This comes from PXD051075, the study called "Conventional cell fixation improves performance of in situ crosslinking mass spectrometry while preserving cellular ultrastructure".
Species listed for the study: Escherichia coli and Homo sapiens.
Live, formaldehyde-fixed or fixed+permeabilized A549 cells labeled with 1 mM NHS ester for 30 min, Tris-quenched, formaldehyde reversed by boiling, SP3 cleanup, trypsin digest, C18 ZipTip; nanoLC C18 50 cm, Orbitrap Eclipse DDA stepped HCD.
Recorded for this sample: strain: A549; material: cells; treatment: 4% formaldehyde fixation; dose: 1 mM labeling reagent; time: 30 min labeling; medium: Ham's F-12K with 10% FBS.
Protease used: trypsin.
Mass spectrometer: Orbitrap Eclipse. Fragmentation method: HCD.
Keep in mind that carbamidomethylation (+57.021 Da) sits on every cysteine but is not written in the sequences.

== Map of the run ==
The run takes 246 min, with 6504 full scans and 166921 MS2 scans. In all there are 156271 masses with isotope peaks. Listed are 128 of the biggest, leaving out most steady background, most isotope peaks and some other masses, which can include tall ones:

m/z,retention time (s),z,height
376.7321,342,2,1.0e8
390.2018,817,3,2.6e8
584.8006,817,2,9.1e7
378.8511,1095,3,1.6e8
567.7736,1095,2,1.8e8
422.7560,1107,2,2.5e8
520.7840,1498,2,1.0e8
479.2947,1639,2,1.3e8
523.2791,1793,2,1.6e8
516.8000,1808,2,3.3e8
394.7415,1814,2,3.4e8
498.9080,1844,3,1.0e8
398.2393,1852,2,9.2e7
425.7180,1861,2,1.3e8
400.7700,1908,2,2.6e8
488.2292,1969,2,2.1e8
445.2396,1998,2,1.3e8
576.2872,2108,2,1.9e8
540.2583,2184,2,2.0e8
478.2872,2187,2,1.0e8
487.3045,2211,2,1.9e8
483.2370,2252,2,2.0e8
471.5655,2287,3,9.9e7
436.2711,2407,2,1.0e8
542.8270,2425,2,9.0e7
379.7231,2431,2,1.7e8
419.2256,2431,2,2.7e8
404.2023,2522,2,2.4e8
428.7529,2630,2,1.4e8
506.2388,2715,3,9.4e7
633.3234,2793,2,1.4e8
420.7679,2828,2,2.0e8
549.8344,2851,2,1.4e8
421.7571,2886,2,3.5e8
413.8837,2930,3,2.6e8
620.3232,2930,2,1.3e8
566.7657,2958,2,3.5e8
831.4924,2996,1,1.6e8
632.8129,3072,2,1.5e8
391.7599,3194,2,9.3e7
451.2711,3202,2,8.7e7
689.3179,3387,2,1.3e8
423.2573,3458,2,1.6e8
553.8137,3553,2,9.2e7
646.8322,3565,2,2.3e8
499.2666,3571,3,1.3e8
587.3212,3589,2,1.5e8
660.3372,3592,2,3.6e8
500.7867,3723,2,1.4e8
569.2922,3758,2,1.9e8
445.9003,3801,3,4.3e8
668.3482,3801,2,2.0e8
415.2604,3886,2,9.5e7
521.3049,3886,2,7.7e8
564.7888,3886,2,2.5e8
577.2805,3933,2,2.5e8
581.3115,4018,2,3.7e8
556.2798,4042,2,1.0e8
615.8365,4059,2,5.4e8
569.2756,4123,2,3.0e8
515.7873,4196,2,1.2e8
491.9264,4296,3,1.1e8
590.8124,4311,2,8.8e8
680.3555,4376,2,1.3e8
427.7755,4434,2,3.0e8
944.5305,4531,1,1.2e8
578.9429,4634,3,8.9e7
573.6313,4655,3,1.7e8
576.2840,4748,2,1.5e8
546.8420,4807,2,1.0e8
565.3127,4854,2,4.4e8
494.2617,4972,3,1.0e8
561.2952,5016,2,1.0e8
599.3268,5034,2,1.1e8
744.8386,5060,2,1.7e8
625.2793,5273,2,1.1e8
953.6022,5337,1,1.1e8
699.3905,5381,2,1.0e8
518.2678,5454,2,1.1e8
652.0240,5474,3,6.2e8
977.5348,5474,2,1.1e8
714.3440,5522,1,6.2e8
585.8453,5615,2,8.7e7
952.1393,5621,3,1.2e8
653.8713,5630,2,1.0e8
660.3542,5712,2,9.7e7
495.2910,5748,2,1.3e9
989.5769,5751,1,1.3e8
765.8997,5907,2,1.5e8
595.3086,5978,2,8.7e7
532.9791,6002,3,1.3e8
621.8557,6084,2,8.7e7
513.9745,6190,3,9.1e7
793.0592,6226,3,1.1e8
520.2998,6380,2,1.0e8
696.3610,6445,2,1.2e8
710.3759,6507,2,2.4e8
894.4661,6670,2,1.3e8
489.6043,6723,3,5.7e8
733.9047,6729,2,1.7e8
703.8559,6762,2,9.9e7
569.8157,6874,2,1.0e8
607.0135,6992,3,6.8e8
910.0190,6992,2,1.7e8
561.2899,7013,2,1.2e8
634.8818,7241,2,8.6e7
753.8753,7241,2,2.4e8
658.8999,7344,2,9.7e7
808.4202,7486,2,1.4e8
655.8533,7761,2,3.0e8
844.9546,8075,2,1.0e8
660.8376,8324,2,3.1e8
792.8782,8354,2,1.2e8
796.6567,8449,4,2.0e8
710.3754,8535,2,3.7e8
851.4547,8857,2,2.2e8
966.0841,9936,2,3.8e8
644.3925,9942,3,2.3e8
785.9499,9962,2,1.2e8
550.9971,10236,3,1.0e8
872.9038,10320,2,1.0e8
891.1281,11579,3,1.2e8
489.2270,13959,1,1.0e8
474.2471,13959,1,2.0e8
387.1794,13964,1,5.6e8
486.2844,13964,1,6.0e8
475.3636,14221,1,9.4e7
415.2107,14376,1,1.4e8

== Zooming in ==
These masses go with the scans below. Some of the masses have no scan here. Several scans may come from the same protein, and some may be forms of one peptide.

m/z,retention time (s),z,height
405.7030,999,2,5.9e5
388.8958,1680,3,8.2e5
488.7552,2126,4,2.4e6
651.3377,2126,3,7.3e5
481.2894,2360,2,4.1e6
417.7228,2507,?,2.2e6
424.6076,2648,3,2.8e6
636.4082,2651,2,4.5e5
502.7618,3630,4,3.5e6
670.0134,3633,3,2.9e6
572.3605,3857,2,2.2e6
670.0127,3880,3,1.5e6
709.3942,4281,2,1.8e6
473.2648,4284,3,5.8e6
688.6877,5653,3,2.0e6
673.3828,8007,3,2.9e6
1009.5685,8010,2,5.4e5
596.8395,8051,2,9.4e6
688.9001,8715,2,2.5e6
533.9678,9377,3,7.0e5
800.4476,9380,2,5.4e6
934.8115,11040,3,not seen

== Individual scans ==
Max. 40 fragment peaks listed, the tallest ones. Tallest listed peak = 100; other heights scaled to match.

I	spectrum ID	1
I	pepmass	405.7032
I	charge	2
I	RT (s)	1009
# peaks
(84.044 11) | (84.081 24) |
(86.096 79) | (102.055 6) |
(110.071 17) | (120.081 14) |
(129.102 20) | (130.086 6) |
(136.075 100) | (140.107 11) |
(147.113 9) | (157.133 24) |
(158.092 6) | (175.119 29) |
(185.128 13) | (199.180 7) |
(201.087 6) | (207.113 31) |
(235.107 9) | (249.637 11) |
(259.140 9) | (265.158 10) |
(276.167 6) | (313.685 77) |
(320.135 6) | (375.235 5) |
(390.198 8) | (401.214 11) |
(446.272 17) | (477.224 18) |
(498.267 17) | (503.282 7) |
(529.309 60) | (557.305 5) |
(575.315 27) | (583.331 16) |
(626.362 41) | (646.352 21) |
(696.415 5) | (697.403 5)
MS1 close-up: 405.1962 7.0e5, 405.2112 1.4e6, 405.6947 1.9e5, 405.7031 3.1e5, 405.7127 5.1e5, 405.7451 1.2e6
Candidate: SGYLAGDK 90%
Protein: Moesin (MSN, P26038)
Ions assigned: 147.113 is y1; 390.198 is y4; 503.282 is y5; 129.102 is y1-H2O; 130.086 is y1-NH3; 84.081 is imm(K-NH3); 86.096 is imm(L/I); 136.075 is imm(Y)
Probably mixed in: YAEAVTR (2+), giving 175.119 is y1; 235.107 is b2; 276.167 is y2; 375.235 is y3; 446.272 is y4; 575.315 is y5; 646.352 is y6

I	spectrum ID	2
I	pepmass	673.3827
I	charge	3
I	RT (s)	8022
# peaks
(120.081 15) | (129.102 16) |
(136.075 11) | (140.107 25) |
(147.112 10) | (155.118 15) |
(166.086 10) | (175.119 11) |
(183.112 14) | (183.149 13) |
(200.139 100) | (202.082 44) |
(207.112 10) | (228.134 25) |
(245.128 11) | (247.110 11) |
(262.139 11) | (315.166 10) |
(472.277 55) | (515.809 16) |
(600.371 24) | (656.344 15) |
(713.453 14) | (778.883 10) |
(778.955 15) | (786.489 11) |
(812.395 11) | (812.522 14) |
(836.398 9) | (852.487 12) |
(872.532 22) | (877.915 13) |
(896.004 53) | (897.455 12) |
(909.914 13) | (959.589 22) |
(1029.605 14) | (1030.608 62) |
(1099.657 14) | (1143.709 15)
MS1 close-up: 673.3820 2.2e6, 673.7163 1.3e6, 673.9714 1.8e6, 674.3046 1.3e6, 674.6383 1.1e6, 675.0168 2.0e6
Candidate: NISFNDK(prop)K(prop)FVIKPIDK 85%
Protein: Moesin (MSN, P26038) (or a close relative)
Ions assigned: 147.112 is y1; 262.139 is y2; 472.277 is y4; 600.371 is y5; 713.453 is y6; 812.522 is y7; 959.589 is y8; 1143.709 is y9; 778.955 is y12^2; 852.487 is y13^2; 896.004 is y14^2; 228.134 is b2; 315.166 is b3; 129.102 is y1-H2O; 200.139 is a2; 120.081 is imm(F)

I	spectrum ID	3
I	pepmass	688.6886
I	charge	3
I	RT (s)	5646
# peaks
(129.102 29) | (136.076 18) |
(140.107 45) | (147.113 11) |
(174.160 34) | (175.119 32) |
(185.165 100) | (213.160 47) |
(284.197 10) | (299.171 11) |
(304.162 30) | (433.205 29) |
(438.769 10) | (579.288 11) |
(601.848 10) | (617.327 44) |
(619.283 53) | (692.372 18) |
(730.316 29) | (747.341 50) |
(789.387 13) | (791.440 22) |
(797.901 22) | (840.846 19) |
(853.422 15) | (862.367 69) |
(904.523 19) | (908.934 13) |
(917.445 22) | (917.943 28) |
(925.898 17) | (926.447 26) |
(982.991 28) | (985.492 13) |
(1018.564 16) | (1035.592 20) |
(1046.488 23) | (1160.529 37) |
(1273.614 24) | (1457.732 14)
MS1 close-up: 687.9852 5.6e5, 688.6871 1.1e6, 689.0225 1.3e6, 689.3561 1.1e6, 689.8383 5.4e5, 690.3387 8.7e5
Candidate: VLEQHK(prop)LNK(prop)DQWEER 90%
Protein: Moesin (MSN, P26038)
Ions assigned: 175.119 is y1; 304.162 is y2; 433.205 is y3; 619.283 is y4; 747.341 is y5; 862.367 is y6; 1046.488 is y7; 1160.529 is y8; 1273.614 is y9; 1457.732 is y10; 797.901 is y11^2; 926.447 is y13^2; 982.991 is y14^2; 213.160 is b2; 791.440 is b6; 904.523 is b7; 1018.564 is b8; 601.848 is b9^2; 730.316 is y5-NH3; 789.387 is y11-NH3^2; 853.422 is y12-NH3^2; 917.445 is y13-H2O^2; 917.943 is y13-NH3^2; 185.165 is a2; 299.171 is internal NK(prop); 579.288 is internal EQHK(prop)

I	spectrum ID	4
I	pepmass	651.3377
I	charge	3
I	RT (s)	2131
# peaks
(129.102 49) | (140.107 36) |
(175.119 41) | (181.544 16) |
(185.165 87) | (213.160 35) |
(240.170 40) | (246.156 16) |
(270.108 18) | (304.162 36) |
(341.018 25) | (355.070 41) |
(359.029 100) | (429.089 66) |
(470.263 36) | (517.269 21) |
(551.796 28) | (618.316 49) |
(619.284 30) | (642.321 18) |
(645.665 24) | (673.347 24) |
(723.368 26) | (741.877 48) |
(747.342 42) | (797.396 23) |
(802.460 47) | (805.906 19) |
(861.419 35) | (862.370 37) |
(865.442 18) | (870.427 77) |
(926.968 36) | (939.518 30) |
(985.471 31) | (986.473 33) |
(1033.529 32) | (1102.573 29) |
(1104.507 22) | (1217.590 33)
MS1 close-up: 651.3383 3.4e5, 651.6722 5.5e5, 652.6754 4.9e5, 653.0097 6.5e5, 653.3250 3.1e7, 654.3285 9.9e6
Relative to scan 3, this peptide measures about 112.05 Da lighter. Shared peaks include scan 3's b2, y1, y2, y4, y5 and y6. Shifted by that mass, divided by the ion's charge: that scan's y11^2 to 741.877, y13^2 to 870.427, y14^2 to 926.968.
Candidate: VLEQHKLNKDQWEER 99%
Protein: Moesin (MSN, P26038)
Ions assigned: 175.119 is y1; 304.162 is y2; 619.284 is y4; 747.342 is y5; 862.370 is y6; 1104.507 is y8; 1217.590 is y9; 673.347 is y10^2; 741.877 is y11^2; 805.906 is y12^2; 870.427 is y13^2; 926.968 is y14^2; 618.316 is y14^3; 213.160 is b2; 470.263 is b4; 797.396 is y12-NH3^2; 861.419 is y13-H2O^2; 185.165 is a2; 645.665 is prec-NH3^3

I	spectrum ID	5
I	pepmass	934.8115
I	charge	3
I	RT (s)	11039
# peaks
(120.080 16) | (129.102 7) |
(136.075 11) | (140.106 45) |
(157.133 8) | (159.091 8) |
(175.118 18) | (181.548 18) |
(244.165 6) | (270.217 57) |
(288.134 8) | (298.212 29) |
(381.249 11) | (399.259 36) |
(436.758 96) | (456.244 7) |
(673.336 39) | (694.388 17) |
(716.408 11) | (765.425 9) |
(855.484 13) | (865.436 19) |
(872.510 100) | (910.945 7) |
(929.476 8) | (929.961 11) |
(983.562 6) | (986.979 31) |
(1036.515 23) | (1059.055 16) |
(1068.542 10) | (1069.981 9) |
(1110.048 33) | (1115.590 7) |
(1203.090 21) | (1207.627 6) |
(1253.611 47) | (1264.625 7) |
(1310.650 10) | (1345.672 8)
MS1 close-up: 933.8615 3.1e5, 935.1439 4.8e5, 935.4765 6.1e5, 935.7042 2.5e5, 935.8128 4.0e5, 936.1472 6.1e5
Candidate: GSELWLGVDALGLNIYEQN(deam)DRLTPK 40%; or GSELWLGVDALGLN(deam)IYEQNDRLTPK 10%; or GSELWLGVDALGLNIYEQ(deam)NDRLTPK 10%
Protein: Moesin (MSN, P26038), if the peptide is right
Ions assigned, taking the likeliest candidate: 244.165 is y2; 1264.625 is y10; 1059.055 is y19^2; 1115.590 is y20^2; 129.102 is y1-H2O; 136.075 is imm(Y); 159.091 is imm(W)

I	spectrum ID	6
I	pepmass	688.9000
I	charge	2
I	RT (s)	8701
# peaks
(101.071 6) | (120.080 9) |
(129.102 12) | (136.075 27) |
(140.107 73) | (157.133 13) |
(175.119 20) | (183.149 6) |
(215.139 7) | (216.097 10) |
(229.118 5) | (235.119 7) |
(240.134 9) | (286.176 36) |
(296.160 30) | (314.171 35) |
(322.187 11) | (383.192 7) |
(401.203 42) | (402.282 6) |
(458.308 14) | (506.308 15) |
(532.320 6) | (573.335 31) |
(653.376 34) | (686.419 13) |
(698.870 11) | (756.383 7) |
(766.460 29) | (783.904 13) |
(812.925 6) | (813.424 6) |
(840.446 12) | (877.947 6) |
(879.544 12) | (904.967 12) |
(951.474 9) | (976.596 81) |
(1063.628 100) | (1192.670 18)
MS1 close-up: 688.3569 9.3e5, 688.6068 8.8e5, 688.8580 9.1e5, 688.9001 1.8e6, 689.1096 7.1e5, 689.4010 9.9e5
Candidate: K(prop)ESPLLFK(prop)FR 45%; or (prop)-KESPLLFK(prop)FR 45%
Protein: Moesin (MSN, P26038)
Ions assigned, taking the likeliest candidate: 175.119 is y1; 322.187 is y2; 506.308 is y3; 653.376 is y4; 766.460 is y5; 879.544 is y6; 976.596 is y7; 1063.628 is y8; 532.320 is y8^2; 1192.670 is y9; 314.171 is b2; 401.203 is b3; 296.160 is b2-H2O; 383.192 is b3-H2O; 157.133 is a1; 286.176 is a2; 120.080 is imm(F)

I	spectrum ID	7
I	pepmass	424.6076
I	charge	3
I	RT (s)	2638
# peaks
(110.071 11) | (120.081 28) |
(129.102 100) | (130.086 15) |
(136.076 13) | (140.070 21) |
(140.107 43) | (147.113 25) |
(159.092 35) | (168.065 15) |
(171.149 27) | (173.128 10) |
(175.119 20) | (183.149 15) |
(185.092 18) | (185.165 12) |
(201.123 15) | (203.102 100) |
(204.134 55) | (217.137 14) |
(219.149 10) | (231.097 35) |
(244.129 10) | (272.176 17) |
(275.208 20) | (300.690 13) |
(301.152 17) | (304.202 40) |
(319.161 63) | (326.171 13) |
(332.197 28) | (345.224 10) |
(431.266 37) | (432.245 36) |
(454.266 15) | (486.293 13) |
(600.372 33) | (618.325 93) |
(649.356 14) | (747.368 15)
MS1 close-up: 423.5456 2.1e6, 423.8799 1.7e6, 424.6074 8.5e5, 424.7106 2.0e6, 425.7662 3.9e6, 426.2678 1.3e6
Candidate: K(prop)FVIKPIDKK 85%
Protein: Moesin (MSN, P26038) (or a close relative)
Ions assigned: 147.113 is y1; 275.208 is y2; 600.372 is y5; 300.690 is y5^2; 332.197 is b2; 431.266 is b3; 129.102 is y1-H2O; 130.086 is y1-NH3; 486.293 is y4-NH3; 304.202 is a2; 326.171 is internal PID; 454.266 is internal KPID; 120.081 is imm(F)

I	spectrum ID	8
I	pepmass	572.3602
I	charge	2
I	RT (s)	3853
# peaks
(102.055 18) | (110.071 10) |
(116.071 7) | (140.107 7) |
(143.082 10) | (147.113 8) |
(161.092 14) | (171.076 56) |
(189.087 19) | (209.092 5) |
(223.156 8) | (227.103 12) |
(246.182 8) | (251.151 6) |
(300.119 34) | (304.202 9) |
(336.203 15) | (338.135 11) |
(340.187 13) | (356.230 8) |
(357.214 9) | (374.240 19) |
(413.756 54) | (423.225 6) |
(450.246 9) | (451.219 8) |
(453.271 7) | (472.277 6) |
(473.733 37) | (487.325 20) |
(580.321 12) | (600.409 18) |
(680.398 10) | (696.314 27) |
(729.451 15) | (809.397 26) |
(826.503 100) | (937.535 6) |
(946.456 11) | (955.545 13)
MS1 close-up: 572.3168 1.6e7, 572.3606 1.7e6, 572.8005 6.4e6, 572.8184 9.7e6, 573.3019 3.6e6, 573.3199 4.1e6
Candidate: K(prop)FVIKPIDK 15%; or KFVIK(prop)PIDK 5%
Protein: Moesin (MSN, P26038) (or a close relative), if the peptide is right
Ions assigned, taking the likeliest candidate: 147.113 is y1; 472.277 is y4; 357.214 is y3-H2O; 304.202 is a2

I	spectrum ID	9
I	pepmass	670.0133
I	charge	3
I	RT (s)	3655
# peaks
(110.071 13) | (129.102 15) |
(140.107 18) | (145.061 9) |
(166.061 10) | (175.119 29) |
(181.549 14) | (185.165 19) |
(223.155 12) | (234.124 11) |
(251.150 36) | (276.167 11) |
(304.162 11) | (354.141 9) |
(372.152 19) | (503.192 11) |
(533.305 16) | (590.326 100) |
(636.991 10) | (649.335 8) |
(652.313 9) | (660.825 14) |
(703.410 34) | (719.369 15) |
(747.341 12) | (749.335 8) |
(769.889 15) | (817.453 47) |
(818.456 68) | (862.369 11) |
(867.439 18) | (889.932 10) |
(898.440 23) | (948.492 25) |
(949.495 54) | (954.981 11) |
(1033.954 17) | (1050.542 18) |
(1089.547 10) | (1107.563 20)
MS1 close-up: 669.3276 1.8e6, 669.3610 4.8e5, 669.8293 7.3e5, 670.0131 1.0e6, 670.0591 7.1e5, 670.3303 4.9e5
Candidate: VLEQHKLNK(prop)DQWEER 50%; or VLEQHK(prop)LNKDQWEER 40%
Protein: Moesin (MSN, P26038)
Ions assigned, taking the likeliest candidate: 175.119 is y1; 304.162 is y2; 747.341 is y5; 862.369 is y6; 769.889 is y11^2; 898.440 is y13^2; 954.981 is y14^2; 636.991 is y14^3; 889.932 is y13-NH3^2; 185.165 is a2; 110.071 is imm(H)

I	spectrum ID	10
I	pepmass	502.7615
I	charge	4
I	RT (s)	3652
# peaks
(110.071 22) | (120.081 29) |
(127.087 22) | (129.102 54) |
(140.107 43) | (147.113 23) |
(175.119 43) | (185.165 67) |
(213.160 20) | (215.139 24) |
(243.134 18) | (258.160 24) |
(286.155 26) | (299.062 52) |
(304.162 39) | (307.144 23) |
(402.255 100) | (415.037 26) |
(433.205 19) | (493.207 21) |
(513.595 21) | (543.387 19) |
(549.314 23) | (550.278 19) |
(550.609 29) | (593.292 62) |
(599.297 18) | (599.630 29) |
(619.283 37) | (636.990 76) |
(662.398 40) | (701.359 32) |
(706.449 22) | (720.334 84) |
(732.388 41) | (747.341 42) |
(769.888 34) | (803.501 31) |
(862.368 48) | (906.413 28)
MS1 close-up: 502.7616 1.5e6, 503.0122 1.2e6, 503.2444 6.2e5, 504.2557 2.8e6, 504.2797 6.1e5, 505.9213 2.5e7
Compared with scan 3, this peptide measures about 56.03 Da lighter. Shared peaks include that scan's b2, y1, y2, y3, y4, y5 and y6. Shifted by that mass, divided by the ion's charge: scan 3's y11^2 to 769.888.
Candidate: VLEQHK(prop)LNKDQWEER 50%; or VLEQHKLNK(prop)DQWEER 40%
Protein: Moesin (MSN, P26038)
Ions assigned, taking the likeliest candidate: 175.119 is y1; 304.162 is y2; 433.205 is y3; 619.283 is y4; 747.341 is y5; 862.368 is y6; 701.359 is y10^2; 769.888 is y11^2; 513.595 is y11^3; 599.297 is y13^3; 636.990 is y14^3; 213.160 is b2; 185.165 is a2; 549.314 is internal HK(prop)LN; 110.071 is imm(H); 599.630 is y13^3 13C

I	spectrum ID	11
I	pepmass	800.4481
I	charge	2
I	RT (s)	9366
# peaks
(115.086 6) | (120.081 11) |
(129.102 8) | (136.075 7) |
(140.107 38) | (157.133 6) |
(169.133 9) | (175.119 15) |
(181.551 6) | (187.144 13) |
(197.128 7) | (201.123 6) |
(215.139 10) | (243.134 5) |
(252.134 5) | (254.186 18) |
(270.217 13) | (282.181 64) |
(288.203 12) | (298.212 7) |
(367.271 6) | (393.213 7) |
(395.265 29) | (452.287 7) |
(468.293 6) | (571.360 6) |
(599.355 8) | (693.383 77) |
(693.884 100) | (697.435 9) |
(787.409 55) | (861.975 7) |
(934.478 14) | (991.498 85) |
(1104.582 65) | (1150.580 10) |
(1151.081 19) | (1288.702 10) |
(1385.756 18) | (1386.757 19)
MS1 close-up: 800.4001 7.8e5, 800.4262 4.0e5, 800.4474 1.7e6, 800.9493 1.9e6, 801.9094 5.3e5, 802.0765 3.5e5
Candidate: LTPK(prop)IGFPWSEIR 90%
Protein: Moesin (MSN, P26038) (or a close relative)
Ions assigned: 175.119 is y1; 288.203 is y2; 787.409 is y6; 934.478 is y7; 991.498 is y8; 1104.582 is y9; 1288.702 is y10; 1385.756 is y11; 693.383 is y11^2; 215.139 is b2; 197.128 is b2-H2O; 187.144 is a2; 243.134 is internal EI; 254.186 is internal PK(prop)-CO; 270.217 is internal K(prop)I-CO; 282.181 is internal PK(prop); 298.212 is internal K(prop)I; 395.265 is internal PK(prop)I; 452.287 is internal PK(prop)IG; 599.355 is internal PK(prop)IGF; 120.081 is imm(F); 693.884 is y11^2 13C; 1386.757 is y11 13C

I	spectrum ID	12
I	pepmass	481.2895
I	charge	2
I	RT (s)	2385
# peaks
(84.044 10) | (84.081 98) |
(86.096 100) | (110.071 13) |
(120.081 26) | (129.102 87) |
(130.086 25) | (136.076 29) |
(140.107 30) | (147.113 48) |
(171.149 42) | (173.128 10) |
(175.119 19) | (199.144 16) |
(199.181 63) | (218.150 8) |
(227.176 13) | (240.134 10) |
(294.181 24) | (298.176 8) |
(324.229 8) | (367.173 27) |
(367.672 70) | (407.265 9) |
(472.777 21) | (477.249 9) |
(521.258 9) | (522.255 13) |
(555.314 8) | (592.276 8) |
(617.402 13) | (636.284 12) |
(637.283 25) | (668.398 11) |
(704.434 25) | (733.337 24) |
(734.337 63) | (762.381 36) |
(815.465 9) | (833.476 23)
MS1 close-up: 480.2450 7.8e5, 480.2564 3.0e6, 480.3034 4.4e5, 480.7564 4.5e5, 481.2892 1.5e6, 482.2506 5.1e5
Candidate: KESPLLFK 99%
Protein: Moesin (MSN, P26038)
Ions assigned: 147.113 is y1; 294.181 is y2; 407.265 is y3; 617.402 is y5; 704.434 is y6; 833.476 is y7; 555.314 is b5; 668.398 is b6; 815.465 is b7; 129.102 is y1-H2O; 130.086 is y1-NH3; 240.134 is b2-H2O; 472.777 is prec-NH3^2; 298.176 is internal SPL; 324.229 is internal PLL; 84.044 is imm(E-H2O); 84.081 is imm(K-NH3); 86.096 is imm(L/I); 120.081 is imm(F)

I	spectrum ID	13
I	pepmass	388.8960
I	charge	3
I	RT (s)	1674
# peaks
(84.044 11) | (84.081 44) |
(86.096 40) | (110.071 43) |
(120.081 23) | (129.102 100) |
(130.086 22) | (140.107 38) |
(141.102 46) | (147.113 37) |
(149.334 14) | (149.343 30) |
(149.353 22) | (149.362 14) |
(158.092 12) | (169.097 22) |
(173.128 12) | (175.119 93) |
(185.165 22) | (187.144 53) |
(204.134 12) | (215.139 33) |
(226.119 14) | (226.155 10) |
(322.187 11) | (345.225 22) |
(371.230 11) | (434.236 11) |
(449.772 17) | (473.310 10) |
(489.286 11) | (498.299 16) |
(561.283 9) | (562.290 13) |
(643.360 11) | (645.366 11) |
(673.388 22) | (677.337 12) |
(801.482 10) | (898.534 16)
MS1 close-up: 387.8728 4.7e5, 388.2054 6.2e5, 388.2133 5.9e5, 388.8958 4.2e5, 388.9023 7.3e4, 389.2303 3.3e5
Candidate: VLEQHK(prop)LNK 35%
Protein: Moesin (MSN, P26038), if the peptide is right
Ions assigned: 147.113 is y1; 129.102 is y1-H2O; 130.086 is y1-NH3; 185.165 is a2; 84.044 is imm(E-H2O); 84.081 is imm(K-NH3); 86.096 is imm(L/I); 110.071 is imm(H)

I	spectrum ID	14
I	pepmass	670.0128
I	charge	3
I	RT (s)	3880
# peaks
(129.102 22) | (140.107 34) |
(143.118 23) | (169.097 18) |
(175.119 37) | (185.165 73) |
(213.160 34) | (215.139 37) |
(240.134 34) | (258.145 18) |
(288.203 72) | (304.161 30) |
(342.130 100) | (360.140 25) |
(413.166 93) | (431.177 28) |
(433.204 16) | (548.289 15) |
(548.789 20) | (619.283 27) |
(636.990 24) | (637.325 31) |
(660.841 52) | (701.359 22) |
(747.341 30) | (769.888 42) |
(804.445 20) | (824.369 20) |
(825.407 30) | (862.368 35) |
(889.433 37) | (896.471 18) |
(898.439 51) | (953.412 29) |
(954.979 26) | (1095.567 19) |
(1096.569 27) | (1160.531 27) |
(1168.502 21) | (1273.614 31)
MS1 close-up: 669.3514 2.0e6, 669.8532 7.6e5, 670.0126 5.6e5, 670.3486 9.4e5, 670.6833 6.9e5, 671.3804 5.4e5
Compared with scan 3, the neutral mass is about 56.03 Da lighter. Shared peaks include scan 3's y1, y2, y3, y4, y5, y6, y8 and y9. Moved by the same mass, divided by the ion's charge: that scan's y11^2 to 769.888, y13^2 to 898.439, y14^2 to 954.979.
Candidate: VLEQHKLNK(prop)DQWEER 85%
Protein: Moesin (MSN, P26038)
Ions assigned: 175.119 is y1; 304.161 is y2; 433.204 is y3; 619.283 is y4; 747.341 is y5; 862.368 is y6; 1160.531 is y8; 1273.614 is y9; 701.359 is y10^2; 769.888 is y11^2; 898.439 is y13^2; 954.979 is y14^2; 636.990 is y14^3; 213.160 is b2; 825.407 is y12-NH3^2; 889.433 is y13-H2O^2; 185.165 is a2; 637.325 is y14^3 13C

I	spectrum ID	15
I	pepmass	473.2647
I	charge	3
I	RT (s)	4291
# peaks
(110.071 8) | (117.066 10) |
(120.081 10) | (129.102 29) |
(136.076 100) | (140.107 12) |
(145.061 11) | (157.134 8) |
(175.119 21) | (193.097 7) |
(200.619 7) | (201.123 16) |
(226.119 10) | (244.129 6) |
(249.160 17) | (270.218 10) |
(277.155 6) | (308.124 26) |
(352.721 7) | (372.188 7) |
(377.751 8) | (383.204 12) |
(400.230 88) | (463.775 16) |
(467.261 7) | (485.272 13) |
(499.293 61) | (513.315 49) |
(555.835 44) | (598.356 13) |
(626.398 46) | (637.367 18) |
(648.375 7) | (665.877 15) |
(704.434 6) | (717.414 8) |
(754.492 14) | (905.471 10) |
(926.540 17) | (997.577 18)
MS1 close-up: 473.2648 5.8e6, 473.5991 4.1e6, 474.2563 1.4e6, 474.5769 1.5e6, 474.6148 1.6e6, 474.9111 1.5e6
Candidate: SGYLAGDKLLPQR 99%
Protein: Moesin (MSN, P26038)
Ions assigned: 175.119 is y1; 400.230 is y3; 200.619 is y3^2; 513.315 is y4; 626.398 is y5; 754.492 is y6; 377.751 is y6^2; 926.540 is y8; 463.775 is y8^2; 997.577 is y9; 499.293 is y9^2; 555.835 is y10^2; 637.367 is y11^2; 665.877 is y12^2; 145.061 is b2; 308.124 is b3; 905.471 is b9; 383.204 is y3-NH3; 117.066 is a2; 467.261 is prec-H2O^3; 226.119 is internal PQ; 244.129 is internal DK; 249.160 is internal YL-CO; 277.155 is internal YL; 372.188 is internal AGDK; 136.076 is imm(Y)

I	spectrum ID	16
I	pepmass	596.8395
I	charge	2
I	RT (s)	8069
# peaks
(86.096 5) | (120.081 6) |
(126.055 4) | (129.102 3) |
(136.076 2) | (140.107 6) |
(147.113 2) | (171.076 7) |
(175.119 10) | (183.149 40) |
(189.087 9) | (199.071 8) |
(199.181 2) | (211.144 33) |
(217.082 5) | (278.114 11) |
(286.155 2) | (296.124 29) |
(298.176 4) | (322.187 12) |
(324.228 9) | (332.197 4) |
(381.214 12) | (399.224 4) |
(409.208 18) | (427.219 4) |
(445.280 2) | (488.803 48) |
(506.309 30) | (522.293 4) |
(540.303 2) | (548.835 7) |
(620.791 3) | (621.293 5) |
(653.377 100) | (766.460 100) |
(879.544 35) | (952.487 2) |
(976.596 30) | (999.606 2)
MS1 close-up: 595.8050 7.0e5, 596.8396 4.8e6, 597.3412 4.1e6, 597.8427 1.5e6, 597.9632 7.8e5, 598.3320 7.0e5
Candidate: ESPLLFK(prop)FR 90%
Protein: Moesin (MSN, P26038)
Ions assigned: 175.119 is y1; 322.187 is y2; 506.309 is y3; 653.377 is y4; 766.460 is y5; 879.544 is y6; 976.596 is y7; 488.803 is y7^2; 217.082 is b2; 427.219 is b4; 540.303 is b5; 199.071 is b2-H2O; 296.124 is b3-H2O; 409.208 is b4-H2O; 522.293 is b5-H2O; 189.087 is a2; 399.224 is a4; 183.149 is internal PL-CO; 211.144 is internal PL; 298.176 is internal SPL; 324.228 is internal PLL; 332.197 is internal FK(prop); 445.280 is internal LFK(prop); 86.096 is imm(L/I); 120.081 is imm(F)

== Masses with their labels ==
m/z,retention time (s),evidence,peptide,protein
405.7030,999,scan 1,SGYLAGDK,MSN
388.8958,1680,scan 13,VLEQHK(prop)LNK (only a guess),"MSN, if the peptide is right"
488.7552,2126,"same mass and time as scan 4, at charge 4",VLEQHKLNKDQWEER,MSN
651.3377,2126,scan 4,VLEQHKLNKDQWEER,MSN
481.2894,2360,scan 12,KESPLLFK,MSN
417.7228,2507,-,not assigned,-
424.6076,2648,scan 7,K(prop)FVIKPIDKK,MSN (or a close relative)
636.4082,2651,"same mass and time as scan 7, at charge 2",K(prop)FVIKPIDKK,MSN (or a close relative)
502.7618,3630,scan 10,VLEQHK(prop)LNKDQWEER (site uncertain),MSN
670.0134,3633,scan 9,VLEQHKLNK(prop)DQWEER (site uncertain),MSN
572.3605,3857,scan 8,K(prop)FVIKPIDK (only a guess),"MSN (or a close relative), if the peptide is right"
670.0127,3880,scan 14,VLEQHKLNK(prop)DQWEER,MSN
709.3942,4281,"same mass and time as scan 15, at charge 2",SGYLAGDKLLPQR,MSN
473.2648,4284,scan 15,SGYLAGDKLLPQR,MSN
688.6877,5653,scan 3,VLEQHK(prop)LNK(prop)DQWEER,MSN
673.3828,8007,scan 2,NISFNDK(prop)K(prop)FVIKPIDK,MSN (or a close relative)
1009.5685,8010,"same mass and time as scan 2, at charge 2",NISFNDK(prop)K(prop)FVIKPIDK,MSN (or a close relative)
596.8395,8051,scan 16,ESPLLFK(prop)FR,MSN
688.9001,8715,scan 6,K(prop)ESPLLFK(prop)FR (site uncertain),MSN
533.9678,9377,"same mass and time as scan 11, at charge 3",LTPK(prop)IGFPWSEIR,MSN (or a close relative)
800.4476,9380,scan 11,LTPK(prop)IGFPWSEIR,MSN (or a close relative)
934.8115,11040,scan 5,GSELWLGVDALGLNIYEQN(deam)DRLTPK (only a guess),"MSN, if the peptide is right"

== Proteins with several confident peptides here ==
- Scans 1, 2, 3, 4, 6, 7, 9, 10, 11, 12, 14, 15 and 16: 9 peptides of Moesin (MSN, P26038). These scans cover residues 72-81, 144-171 and 234-263 of its 577 residues. 3 of the peptides could also come from a close relative. Scans 5, 8 and 13 may belong here too.